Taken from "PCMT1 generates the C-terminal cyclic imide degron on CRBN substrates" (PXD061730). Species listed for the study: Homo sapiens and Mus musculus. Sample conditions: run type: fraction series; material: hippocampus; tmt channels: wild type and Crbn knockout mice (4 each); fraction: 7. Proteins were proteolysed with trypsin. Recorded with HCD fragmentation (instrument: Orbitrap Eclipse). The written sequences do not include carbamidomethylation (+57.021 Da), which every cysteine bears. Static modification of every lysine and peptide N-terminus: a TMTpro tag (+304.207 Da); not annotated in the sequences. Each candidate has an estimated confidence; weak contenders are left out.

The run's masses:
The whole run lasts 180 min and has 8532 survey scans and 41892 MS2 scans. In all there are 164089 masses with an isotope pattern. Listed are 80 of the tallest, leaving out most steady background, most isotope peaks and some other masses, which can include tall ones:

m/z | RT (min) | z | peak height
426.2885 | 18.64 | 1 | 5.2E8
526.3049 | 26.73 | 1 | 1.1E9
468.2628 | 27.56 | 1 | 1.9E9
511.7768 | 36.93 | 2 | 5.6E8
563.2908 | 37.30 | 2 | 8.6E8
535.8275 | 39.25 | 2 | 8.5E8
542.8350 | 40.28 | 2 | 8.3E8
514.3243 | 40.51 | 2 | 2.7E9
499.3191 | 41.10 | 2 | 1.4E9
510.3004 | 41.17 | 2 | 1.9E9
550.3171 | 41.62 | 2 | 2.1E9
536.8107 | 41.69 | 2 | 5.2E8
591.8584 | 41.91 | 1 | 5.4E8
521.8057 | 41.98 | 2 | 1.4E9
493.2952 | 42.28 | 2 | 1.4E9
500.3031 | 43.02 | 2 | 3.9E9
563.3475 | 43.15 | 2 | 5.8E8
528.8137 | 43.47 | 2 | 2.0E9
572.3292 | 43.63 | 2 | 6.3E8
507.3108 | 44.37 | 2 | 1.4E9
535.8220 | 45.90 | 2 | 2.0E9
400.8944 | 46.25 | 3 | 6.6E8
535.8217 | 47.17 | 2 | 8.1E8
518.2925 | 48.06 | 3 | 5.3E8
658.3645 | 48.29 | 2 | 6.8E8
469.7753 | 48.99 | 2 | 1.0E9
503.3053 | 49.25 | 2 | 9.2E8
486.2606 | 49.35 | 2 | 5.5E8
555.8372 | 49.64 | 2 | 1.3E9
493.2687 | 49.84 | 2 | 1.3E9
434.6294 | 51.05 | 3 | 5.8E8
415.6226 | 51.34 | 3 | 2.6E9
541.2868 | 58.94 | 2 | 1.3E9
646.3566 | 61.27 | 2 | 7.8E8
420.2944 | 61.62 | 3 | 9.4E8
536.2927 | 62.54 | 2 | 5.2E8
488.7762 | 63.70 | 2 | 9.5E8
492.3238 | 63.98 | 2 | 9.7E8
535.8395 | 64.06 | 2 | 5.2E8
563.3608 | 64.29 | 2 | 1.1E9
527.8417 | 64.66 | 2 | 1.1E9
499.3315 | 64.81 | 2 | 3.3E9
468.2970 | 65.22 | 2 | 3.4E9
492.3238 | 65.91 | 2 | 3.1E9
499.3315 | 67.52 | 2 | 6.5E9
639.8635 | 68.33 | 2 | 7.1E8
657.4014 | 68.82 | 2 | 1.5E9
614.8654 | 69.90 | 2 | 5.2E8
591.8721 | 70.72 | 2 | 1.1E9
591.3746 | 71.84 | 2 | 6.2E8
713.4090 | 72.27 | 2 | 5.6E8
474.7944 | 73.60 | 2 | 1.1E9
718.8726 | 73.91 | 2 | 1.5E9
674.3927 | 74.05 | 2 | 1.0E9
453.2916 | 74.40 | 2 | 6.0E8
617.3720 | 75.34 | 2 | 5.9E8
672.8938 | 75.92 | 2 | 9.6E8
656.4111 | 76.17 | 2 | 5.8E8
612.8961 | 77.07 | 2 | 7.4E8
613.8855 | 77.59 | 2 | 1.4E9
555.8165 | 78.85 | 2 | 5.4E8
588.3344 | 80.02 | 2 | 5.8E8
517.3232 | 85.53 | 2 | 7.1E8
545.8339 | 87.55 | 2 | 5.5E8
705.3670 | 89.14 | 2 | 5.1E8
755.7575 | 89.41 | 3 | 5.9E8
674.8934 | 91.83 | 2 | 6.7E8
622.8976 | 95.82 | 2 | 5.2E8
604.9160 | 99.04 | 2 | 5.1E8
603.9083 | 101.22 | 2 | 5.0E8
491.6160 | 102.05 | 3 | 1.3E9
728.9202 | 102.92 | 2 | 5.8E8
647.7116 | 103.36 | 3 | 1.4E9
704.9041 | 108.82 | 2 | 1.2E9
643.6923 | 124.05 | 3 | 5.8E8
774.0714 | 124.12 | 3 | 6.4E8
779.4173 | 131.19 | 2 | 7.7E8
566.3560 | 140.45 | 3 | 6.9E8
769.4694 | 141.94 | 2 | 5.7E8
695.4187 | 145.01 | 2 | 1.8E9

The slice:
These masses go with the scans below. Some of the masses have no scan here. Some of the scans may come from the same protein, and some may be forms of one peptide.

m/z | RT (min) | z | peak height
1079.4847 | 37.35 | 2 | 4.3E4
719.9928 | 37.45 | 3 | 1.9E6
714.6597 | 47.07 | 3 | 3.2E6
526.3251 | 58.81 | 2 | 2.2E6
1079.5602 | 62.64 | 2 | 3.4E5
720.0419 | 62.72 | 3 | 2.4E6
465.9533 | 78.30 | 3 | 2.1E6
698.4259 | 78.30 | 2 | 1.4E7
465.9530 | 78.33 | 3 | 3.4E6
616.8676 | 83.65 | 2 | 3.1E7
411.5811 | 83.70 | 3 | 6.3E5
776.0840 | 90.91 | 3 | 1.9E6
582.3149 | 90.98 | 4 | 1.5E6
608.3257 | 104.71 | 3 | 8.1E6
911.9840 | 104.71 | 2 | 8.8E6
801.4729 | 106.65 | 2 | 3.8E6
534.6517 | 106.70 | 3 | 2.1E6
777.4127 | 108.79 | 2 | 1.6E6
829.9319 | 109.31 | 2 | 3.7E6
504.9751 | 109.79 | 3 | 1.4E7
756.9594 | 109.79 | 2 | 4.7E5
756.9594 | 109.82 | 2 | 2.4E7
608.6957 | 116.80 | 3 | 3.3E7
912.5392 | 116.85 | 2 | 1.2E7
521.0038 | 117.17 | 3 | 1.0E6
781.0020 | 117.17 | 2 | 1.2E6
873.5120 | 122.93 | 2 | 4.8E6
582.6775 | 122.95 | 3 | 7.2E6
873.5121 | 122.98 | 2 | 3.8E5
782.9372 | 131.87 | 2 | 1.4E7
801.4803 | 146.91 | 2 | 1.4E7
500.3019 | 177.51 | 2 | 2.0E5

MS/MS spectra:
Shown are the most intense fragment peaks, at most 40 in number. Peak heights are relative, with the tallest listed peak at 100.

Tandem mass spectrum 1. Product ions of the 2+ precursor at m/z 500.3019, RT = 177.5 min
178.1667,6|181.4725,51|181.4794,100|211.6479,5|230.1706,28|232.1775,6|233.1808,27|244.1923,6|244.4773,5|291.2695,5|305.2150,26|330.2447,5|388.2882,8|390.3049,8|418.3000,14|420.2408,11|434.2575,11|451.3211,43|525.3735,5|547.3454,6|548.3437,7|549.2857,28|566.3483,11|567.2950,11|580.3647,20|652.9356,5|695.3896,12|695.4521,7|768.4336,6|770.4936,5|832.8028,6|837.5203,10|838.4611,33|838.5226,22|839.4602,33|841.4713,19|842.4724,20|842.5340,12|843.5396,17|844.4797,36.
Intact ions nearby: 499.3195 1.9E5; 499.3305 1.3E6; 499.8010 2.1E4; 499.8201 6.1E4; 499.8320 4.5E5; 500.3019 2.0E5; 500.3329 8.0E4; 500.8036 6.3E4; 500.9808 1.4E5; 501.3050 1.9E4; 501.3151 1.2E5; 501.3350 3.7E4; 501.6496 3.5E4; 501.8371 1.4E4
Rank 1: unassigned

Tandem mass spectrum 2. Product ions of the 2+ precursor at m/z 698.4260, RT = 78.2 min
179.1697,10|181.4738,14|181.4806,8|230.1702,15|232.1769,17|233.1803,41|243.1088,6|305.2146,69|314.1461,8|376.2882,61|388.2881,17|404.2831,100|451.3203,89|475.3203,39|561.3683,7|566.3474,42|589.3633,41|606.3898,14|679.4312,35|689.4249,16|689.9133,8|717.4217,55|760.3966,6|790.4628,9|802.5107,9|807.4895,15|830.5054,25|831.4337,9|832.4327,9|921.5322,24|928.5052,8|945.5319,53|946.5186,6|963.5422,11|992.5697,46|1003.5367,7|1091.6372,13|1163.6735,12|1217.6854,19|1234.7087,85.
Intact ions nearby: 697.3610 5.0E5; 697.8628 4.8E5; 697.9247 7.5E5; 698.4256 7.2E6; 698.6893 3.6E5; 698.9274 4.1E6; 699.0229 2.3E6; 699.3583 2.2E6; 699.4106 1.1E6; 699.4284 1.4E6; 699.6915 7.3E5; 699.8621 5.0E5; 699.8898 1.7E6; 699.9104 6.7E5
Rank 1: VANQLDK - secure
Marked peaks: 243.11 = NQ internal; 305.21 = cleaved tag; 314.15 = ANQ internal; 376.29 = a1; 404.28 = b1; 451.32 = y1; 475.32 = b2; 561.37 = a3; 566.35 = y2; 589.36 = b3; 679.43 = y3; 689.42 = precursor-H2O(2+); 689.91 = precursor-NH3(2+); 717.42 = b4; 790.46 = y4-NH3; 802.51 = a5; 807.49 = y4; 830.51 = b5; 921.53 = y5; 928.51 = b6-NH3; 945.53 = b6; 992.57 = y6

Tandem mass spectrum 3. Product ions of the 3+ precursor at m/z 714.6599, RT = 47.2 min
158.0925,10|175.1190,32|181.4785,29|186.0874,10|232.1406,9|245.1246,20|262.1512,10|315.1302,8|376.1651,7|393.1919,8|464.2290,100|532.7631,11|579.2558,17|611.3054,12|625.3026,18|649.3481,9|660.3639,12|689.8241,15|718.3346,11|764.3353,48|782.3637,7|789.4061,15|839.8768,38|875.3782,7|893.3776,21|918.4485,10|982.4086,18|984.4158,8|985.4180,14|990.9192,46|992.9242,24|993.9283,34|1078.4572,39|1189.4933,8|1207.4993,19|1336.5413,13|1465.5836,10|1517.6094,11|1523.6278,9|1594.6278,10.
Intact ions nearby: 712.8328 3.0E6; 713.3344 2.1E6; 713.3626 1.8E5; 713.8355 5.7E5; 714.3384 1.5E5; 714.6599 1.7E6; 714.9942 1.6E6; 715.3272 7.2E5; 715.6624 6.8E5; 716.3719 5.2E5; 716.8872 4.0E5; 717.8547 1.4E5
Rank 1: SREEEEGQEGQDAMSR - secure
Marked peaks: 158.09 = y1-NH3; 175.12 = y1; 186.09 = GQ internal; 245.12 = y2-NH3; 262.15 = y2; 315.13 = EGQ internal; 376.17 = y3-NH3; 393.19 = y3; 464.23 = y4; 532.76 = b6(2+); 579.26 = y5; 625.30 = b8(2+); 660.36 = b3-NH3; 689.82 = b9(2+); 718.33 = b10(2+); 764.34 = y7; 782.36 = b11(2+); 789.41 = b4-NH3; 839.88 = b12(2+); 893.38 = y8; 918.45 = b5-NH3; 1078.46 = y10; 1189.49 = y11-H2O; 1207.50 = y11; 1336.54 = y12; 1465.58 = y13; 1594.63 = y14

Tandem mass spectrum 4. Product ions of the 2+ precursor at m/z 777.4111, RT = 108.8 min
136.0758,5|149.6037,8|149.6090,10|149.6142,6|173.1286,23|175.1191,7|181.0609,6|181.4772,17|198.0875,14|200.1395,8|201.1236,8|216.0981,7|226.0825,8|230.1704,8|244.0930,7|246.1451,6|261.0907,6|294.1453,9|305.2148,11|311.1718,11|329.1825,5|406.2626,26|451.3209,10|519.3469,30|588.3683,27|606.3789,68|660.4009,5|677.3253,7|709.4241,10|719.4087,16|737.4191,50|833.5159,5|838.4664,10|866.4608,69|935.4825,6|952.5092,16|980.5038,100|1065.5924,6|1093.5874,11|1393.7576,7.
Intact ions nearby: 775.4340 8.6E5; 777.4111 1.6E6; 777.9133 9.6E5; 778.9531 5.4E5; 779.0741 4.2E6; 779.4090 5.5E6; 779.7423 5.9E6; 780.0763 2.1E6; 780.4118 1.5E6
Rank 1: TLSMENIQSLN - secure
Marked peaks: 173.13 = LS-CO internal; 198.09 = QS-H2O internal; 201.12 = LS internal; 216.10 = QS internal; 226.08 = EN-H2O internal; 244.09 = EN internal; 246.15 = y2; 261.09 = ME internal; 305.21 = cleaved tag; 311.17 = IQS-H2O internal; 329.18 = IQS internal; 406.26 = b1; 519.35 = b2; 588.37 = b3-H2O; 606.38 = b3; 709.42 = a4; 719.41 = b4-H2O; 737.42 = b4; 838.47 = a5; 866.46 = b5; 952.51 = a6; 980.50 = b6; 1065.59 = a7; 1093.59 = b7

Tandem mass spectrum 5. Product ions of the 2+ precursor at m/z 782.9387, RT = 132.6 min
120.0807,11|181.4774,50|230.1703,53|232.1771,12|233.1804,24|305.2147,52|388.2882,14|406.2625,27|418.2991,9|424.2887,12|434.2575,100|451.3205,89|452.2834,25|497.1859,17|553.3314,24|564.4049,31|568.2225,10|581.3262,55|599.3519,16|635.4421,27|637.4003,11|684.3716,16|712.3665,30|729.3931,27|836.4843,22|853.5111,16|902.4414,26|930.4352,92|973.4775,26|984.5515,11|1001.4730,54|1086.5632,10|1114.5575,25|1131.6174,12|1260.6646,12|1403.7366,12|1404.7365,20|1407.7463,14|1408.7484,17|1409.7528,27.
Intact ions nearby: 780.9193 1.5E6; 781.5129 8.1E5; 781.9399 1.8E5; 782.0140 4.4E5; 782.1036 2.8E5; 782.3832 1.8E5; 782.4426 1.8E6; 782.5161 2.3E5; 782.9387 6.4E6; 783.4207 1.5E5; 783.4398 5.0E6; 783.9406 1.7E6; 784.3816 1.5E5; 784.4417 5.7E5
Rank 1: EFLM[Oxidation]CLK - uncertain
Marked peaks: 120.08 = imm(F); 305.21 = cleaved tag; 406.26 = a1; 434.26 = b1; 451.32 = y1; 553.33 = a2; 564.40 = y2; 568.22 = FLM[Oxidation]C internal; 581.33 = b2; 973.48 = a5; 984.55 = y5; 1001.47 = b5; 1086.56 = a6; 1114.56 = b6; 1131.62 = y6

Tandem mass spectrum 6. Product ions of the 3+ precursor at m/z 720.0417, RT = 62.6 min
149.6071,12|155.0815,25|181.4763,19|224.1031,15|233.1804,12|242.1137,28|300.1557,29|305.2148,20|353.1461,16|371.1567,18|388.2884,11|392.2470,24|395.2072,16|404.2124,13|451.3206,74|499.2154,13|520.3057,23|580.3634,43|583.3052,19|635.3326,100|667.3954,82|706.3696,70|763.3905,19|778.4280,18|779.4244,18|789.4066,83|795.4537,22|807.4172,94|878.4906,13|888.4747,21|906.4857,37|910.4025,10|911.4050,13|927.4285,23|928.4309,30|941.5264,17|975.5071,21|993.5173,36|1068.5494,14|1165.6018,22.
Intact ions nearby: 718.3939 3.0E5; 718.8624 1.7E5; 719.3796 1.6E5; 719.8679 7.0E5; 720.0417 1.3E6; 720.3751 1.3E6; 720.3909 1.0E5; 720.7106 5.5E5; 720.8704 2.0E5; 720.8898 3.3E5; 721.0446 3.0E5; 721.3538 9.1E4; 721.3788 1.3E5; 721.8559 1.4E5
Rank 1: SQDATVSPGSEQSEK - secure
Marked peaks: 155.08 = PG internal; 224.10 = SPG-H2O internal; 242.11 = SPG internal; 305.21 = cleaved tag; 371.16 = PGSE internal; 392.25 = b1; 451.32 = y1; 499.22 = PGSEQ internal; 520.31 = b2; 580.36 = y2; 583.31 = y8(2+); 635.33 = b3; 667.40 = y3; 706.37 = b4; 778.43 = y4-NH3; 779.42 = a5; 789.41 = b5-H2O; 795.45 = y4; 807.42 = b5; 878.49 = a6; 888.47 = b6-H2O; 906.49 = b6; 975.51 = b7-H2O; 993.52 = b7; 1068.55 = y7; 1165.60 = y8

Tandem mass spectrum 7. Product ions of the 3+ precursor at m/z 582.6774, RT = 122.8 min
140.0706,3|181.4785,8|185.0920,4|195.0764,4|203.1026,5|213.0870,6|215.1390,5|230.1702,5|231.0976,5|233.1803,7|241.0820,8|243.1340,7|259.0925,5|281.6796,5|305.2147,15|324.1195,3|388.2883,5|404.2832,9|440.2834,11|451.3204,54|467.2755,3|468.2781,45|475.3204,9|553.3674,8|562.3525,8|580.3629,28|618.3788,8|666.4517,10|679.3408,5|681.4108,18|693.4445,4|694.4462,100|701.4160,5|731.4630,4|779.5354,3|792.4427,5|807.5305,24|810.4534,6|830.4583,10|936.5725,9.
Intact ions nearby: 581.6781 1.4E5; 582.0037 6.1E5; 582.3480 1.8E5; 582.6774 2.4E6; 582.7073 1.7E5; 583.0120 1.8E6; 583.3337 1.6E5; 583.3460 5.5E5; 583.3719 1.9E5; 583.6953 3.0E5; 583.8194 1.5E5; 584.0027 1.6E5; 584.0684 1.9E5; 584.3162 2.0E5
Rank 1: YLLLEETEK - secure
Marked peaks: 203.10 = ET-CO internal; 213.09 = ET-H2O internal; 215.14 = LE-CO internal; 231.10 = ET internal; 241.08 = EE-H2O internal; 243.13 = LE internal; 259.09 = EE internal; 281.68 = y2-H2O(2+); 305.21 = cleaved tag; 440.28 = a1; 451.32 = y1; 468.28 = b1; 553.37 = a2; 562.35 = y2-H2O; 580.36 = y2; 666.45 = a3; 681.41 = y3; 694.45 = b3; 779.54 = a4; 792.44 = y4-H2O; 807.53 = b4; 810.45 = y4; 936.57 = b5

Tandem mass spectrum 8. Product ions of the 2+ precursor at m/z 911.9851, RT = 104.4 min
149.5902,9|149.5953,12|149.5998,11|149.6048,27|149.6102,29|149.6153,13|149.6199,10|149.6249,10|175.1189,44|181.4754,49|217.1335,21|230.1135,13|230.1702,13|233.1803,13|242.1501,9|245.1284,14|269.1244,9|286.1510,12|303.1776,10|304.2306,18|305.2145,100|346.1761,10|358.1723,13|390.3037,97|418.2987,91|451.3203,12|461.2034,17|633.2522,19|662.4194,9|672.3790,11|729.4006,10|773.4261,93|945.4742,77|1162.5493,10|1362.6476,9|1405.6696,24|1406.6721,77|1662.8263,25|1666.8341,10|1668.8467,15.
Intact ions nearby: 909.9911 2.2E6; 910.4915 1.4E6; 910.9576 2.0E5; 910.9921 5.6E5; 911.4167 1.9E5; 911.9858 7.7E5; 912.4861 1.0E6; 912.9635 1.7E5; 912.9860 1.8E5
Rank 1: LPFTDGDTQQLQR - secure
Marked peaks: 175.12 = y1; 217.13 = PF-CO internal; 230.11 = TQ internal; 242.15 = QL internal; 245.13 = PF internal; 286.15 = y2-NH3; 303.18 = y2; 305.21 = cleaved tag; 346.18 = PFT internal; 358.17 = TQQ internal; 390.30 = a1; 418.30 = b1; 461.20 = PFTD internal; 633.25 = PFTDGD internal; 662.42 = b3; 672.38 = y5; 773.43 = y6; 945.47 = y8; 1405.67 = y12

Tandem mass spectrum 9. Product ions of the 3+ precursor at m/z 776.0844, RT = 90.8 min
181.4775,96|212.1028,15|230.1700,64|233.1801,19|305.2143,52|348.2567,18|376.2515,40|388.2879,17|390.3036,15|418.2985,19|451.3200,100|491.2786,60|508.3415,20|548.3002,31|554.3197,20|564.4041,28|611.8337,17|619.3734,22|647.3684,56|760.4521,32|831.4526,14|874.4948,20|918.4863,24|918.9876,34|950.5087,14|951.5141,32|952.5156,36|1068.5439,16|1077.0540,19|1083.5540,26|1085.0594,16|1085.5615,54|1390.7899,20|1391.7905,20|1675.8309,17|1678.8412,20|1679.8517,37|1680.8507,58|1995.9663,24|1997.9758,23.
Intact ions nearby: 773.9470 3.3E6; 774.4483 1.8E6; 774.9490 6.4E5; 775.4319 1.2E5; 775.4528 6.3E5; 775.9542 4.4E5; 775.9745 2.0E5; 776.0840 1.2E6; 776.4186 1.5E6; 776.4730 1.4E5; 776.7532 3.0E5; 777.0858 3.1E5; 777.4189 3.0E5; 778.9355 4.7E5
Rank 1: AN[Deamidated]GVLNTEDREEEIK - secure
Marked peaks: 305.21 = cleaved tag; 348.26 = a1; 376.25 = b1; 451.32 = y1; 491.28 = b2; 548.30 = b3; 554.32 = y6(2+); 564.40 = y2; 611.83 = y7(2+); 619.37 = a4; 647.37 = b4; 760.45 = b5; 874.49 = b6; 918.49 = y13(2+); 918.99 = y13(2+) isotope

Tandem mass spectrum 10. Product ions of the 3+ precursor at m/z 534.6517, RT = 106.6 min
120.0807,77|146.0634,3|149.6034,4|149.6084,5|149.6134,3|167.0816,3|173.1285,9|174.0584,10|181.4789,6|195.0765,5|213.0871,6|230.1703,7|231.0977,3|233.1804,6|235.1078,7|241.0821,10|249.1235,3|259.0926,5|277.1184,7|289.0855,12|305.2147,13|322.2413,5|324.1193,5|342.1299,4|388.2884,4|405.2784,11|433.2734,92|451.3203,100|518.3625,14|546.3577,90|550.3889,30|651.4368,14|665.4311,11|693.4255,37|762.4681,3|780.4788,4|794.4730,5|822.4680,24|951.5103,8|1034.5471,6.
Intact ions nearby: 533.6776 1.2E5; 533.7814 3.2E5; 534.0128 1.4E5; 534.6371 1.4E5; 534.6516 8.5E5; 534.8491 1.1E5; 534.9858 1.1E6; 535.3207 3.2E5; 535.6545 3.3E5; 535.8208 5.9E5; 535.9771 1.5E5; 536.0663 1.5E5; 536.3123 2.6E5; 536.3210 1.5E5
Rank 1: QLFEETVK - secure
Marked peaks: 120.08 = imm(F); 213.09 = ET-H2O internal; 231.10 = ET internal; 241.08 = EE-H2O internal; 249.12 = FE-CO internal; 259.09 = EE internal; 277.12 = FE internal; 305.21 = cleaved tag; 405.28 = a1; 433.27 = b1; 451.32 = y1; 518.36 = a2; 546.36 = b2; 550.39 = y2; 651.44 = y3; 665.43 = a3; 693.43 = b3; 762.47 = y4-H2O; 780.48 = y4; 794.47 = a4; 822.47 = b4; 951.51 = b5; 1034.55 = b6-H2O

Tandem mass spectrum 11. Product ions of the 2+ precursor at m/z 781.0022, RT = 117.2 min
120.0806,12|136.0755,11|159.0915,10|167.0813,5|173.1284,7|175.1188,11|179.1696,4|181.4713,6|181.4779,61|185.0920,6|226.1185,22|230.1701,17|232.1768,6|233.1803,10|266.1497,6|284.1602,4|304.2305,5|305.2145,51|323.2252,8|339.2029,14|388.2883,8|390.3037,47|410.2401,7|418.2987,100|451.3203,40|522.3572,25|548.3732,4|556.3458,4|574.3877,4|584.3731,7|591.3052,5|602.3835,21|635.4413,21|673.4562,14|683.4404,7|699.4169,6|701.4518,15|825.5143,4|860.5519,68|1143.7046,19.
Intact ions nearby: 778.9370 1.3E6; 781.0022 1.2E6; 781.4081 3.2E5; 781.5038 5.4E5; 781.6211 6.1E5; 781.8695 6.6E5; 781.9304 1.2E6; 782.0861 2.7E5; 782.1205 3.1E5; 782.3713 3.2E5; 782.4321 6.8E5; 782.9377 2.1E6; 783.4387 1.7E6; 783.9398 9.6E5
Rank 1: LPSVPQIAK - secure
Marked peaks: 167.08 = PS-H2O internal; 185.09 = PS internal; 226.12 = PQ internal; 266.15 = PSV-H2O internal; 284.16 = PSV internal; 305.21 = cleaved tag; 339.20 = PQI internal; 390.30 = a1; 410.24 = PQIA internal; 418.30 = b1; 451.32 = y1; 522.36 = y2; 574.39 = a3; 584.37 = b3-H2O; 602.38 = b3; 635.44 = y3; 673.46 = a4; 683.44 = b4-H2O; 701.45 = b4; 860.55 = y5; 1143.70 = y8

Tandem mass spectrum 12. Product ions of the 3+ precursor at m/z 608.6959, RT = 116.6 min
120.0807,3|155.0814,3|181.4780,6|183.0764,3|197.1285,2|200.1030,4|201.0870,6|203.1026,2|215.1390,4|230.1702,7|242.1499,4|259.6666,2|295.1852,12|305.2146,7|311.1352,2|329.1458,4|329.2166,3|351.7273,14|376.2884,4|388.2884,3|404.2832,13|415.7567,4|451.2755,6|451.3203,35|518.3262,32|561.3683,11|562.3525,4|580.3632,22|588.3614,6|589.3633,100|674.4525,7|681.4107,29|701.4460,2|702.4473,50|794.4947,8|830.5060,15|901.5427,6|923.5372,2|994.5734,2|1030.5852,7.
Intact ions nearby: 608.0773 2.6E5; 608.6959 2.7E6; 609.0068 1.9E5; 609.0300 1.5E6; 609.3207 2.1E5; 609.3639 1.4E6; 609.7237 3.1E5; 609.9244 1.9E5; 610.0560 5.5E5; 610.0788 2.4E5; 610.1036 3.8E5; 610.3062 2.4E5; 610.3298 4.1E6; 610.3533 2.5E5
Rank 1: VNALQAELTEK - secure
Marked peaks: 183.08 = AE-H2O internal; 197.13 = LT-H2O internal; 200.10 = QA internal; 201.09 = AE internal; 215.14 = LT internal; 242.15 = LQ internal; 305.21 = cleaved tag; 311.14 = QAE-H2O internal; 329.15 = QAE internal; 376.29 = a1; 404.28 = b1; 451.32 = y1; 518.33 = b2; 561.37 = a3; 562.35 = y2-H2O; 580.36 = y2; 589.36 = b3; 674.45 = a4; 681.41 = y3; 702.45 = b4; 794.49 = y4; 830.51 = b5; 901.54 = b6; 923.54 = y5; 994.57 = y6; 1030.59 = b7

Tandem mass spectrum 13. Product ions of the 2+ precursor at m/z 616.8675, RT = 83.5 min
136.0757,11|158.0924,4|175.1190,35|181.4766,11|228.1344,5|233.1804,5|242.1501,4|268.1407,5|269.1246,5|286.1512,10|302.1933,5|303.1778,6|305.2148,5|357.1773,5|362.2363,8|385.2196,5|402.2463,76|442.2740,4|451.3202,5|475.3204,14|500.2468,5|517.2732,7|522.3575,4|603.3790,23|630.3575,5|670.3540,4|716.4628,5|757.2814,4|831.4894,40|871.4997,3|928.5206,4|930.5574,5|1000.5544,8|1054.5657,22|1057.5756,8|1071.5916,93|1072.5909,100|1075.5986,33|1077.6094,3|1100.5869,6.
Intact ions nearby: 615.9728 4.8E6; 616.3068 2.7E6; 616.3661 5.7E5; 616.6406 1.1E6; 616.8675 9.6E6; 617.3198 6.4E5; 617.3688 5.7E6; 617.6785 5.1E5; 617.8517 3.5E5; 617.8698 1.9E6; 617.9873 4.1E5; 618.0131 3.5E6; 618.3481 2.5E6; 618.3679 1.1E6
Rank 1: GLQLDVQR - secure
Marked peaks: 158.09 = y1-NH3; 175.12 = y1; 228.13 = VQ internal; 242.15 = LQ internal; 286.15 = y2-NH3; 303.18 = y2; 305.21 = cleaved tag; 357.18 = QLD internal; 362.24 = b1; 385.22 = y3-NH3; 402.25 = y3; 475.32 = b2; 500.25 = y4-NH3; 517.27 = y4; 603.38 = b3; 630.36 = y5; 716.46 = b4; 831.49 = b5; 871.50 = y7; 930.56 = b6

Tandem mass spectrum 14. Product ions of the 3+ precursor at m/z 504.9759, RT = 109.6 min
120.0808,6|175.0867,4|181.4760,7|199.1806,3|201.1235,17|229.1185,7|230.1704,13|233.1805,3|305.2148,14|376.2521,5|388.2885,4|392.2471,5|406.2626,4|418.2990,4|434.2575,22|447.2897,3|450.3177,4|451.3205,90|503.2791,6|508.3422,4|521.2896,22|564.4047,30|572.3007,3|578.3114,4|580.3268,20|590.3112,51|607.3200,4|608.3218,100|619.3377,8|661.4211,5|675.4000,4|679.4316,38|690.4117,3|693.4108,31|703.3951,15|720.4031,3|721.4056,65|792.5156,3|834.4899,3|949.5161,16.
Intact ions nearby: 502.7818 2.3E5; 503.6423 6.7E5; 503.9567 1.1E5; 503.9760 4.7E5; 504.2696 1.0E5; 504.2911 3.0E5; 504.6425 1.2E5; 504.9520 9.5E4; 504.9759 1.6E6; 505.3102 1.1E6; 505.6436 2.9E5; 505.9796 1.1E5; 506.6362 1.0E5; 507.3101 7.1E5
Rank 1: ESSLIDLK - secure
Marked peaks: 201.12 = SL internal; 229.12 = ID internal; 305.21 = cleaved tag; 406.26 = a1; 434.26 = b1; 451.32 = y1; 503.28 = b2-H2O; 521.29 = b2; 564.40 = y2; 580.33 = a3; 590.31 = b3-H2O; 608.32 = b3; 661.42 = y3-H2O; 679.43 = y3; 693.41 = a4; 703.40 = b4-H2O; 721.41 = b4; 792.52 = y4; 834.49 = b5; 949.52 = b6

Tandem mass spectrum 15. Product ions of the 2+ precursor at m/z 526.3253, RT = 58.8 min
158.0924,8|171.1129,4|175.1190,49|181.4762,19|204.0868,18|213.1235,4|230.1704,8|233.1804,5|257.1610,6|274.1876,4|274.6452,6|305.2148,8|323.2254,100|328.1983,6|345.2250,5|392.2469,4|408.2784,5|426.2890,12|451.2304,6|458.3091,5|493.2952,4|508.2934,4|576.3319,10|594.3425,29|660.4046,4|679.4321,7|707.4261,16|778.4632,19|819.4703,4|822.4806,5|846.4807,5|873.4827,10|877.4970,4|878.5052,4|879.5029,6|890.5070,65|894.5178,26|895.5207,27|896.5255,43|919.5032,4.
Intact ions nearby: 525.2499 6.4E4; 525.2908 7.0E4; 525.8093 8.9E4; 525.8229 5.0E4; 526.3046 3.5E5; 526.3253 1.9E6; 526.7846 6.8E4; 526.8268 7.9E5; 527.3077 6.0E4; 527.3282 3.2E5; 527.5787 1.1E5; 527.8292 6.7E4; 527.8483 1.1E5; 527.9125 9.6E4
Rank 1: STTIAVR - secure
Marked peaks: 158.09 = y1-NH3; 175.12 = y1; 257.16 = y2-NH3; 274.19 = y2; 305.21 = cleaved tag; 328.20 = y3-NH3; 345.23 = y3; 392.25 = b1; 458.31 = y4; 493.30 = b2; 576.33 = b3-H2O; 594.34 = b3; 660.40 = y6; 679.43 = a4; 707.43 = b4; 778.46 = b5

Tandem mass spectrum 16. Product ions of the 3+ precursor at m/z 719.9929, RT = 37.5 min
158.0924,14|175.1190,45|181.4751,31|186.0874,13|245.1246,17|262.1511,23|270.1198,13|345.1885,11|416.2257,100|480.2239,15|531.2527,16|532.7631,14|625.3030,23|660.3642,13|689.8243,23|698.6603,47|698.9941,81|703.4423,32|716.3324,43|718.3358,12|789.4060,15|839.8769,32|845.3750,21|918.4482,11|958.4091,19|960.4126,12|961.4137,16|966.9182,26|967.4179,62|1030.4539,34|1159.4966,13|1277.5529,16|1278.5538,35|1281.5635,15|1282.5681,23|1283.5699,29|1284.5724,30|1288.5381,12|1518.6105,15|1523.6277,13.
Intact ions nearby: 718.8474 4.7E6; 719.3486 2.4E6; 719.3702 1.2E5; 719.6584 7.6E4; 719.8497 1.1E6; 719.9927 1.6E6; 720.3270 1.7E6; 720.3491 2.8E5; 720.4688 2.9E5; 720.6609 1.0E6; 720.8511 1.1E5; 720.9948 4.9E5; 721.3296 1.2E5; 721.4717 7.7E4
Relative to scan 3, this peptide measures about 16.00 Da heavier. Shared peaks include scan 3's b6(2+), b8(2+), b9(2+), b10(2+), b12(2+), y1 and y2. Moved by the same mass: that scan's y4 to 480.22.
Rank 1: SREEEEGQEGQDAM[Oxidation]SR - probable
Marked peaks: 158.09 = y1-NH3; 175.12 = y1; 245.12 = y2-NH3; 262.15 = y2; 345.19 = y3-CH4SO; 416.23 = y4-CH4SO; 480.22 = y4; 531.25 = y5-CH4SO; 532.76 = b6(2+); 625.30 = b8(2+); 660.36 = b3-NH3; 689.82 = b9(2+); 698.66 = precursor-CH4SO(3+); 698.99 = precursor-CH4SO(3+) isotope; 716.33 = y7-CH4SO; 718.34 = b10(2+); 789.41 = b4-NH3; 839.88 = b12(2+); 845.38 = y8-CH4SO; 918.45 = b5-NH3; 1030.45 = y10-CH4SO; 1159.50 = y11-CH4SO; 1288.54 = y12-CH4SO

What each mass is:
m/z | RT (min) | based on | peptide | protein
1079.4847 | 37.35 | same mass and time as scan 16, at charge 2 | SREEEEGQEGQDAM[Oxidation]SR | Unc13a
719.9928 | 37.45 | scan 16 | SREEEEGQEGQDAM[Oxidation]SR | Unc13a
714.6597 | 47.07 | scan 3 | SREEEEGQEGQDAMSR | Unc13a
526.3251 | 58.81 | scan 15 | STTIAVR | Unc13a
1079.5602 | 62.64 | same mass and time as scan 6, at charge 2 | SQDATVSPGSEQSEK | Zc3hc1
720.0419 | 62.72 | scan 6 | SQDATVSPGSEQSEK | Zc3hc1
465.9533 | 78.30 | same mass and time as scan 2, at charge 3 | VANQLDK | Mtss1
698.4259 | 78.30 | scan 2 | VANQLDK | Mtss1
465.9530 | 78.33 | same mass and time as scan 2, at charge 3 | VANQLDK | Mtss1
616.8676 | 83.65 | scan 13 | GLQLDVQR | Mtss1
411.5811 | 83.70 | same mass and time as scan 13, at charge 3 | GLQLDVQR | Mtss1
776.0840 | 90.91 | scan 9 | AN[Deamidated]GVLNTEDREEEIK | Erc2
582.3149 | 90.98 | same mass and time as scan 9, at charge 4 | AN[Deamidated]GVLNTEDREEEIK | Erc2
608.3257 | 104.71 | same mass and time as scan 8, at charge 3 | LPFTDGDTQQLQR | Rap1gap2
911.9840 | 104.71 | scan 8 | LPFTDGDTQQLQR | Rap1gap2
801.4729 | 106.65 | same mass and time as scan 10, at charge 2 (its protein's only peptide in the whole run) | QLFEETVK | GOLGA7B (rests on one peptide)
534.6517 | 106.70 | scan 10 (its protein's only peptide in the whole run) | QLFEETVK | GOLGA7B (rests on one peptide)
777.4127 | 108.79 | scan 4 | TLSMENIQSLN | Erc2 (or a close relative)
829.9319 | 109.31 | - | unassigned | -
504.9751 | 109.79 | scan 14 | ESSLIDLK | Erc2
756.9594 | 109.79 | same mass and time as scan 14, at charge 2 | ESSLIDLK | Erc2
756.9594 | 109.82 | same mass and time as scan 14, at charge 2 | ESSLIDLK | Erc2
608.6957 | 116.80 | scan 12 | VNALQAELTEK | Erc2
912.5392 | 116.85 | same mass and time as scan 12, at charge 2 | VNALQAELTEK | Erc2
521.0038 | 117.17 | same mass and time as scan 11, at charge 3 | LPSVPQIAK | Rap1gap2
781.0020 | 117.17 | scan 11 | LPSVPQIAK | Rap1gap2
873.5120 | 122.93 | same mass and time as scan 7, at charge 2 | YLLLEETEK | Mtss1 (or a close relative)
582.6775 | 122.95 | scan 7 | YLLLEETEK | Mtss1 (or a close relative)
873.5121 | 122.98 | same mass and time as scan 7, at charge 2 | YLLLEETEK | Mtss1 (or a close relative)
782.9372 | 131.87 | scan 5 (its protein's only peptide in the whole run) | EFLM[Oxidation]CLK (only a guess) | Ifngr1, if the peptide is right (rests on one peptide)
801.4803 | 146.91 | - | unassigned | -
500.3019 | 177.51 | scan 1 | unassigned | -

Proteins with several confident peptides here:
- Scans 2, 7 and 13: 3 peptides of Protein MTSS 1 (Mtss1, Q8R1S4). These scans cover residues 118-124, 177-185 and 490-497 of its 759 residues. 1 of the peptides could also come from a close relative.
- Scans 3, 15 and 16: 2 peptides of Protein unc-13 homolog A (Unc13a, Q4KUS2). These scans cover residues 33-39 and 440-455 of its 1712 residues.
- Scans 4, 9, 12 and 14: 4 peptides of ERC protein 2 (Erc2, Q6PH08). These scans cover residues 43-53, 406-420 and 629-647 of its 957 residues. 1 of the peptides could also come from a close relative.
- Scans 8 and 11: 2 peptides of Rap1 GTPase-activating protein 2 (Rap1gap2, Q5SVL6). These scans cover residues 198-206 and 320-332 of its 712 residues.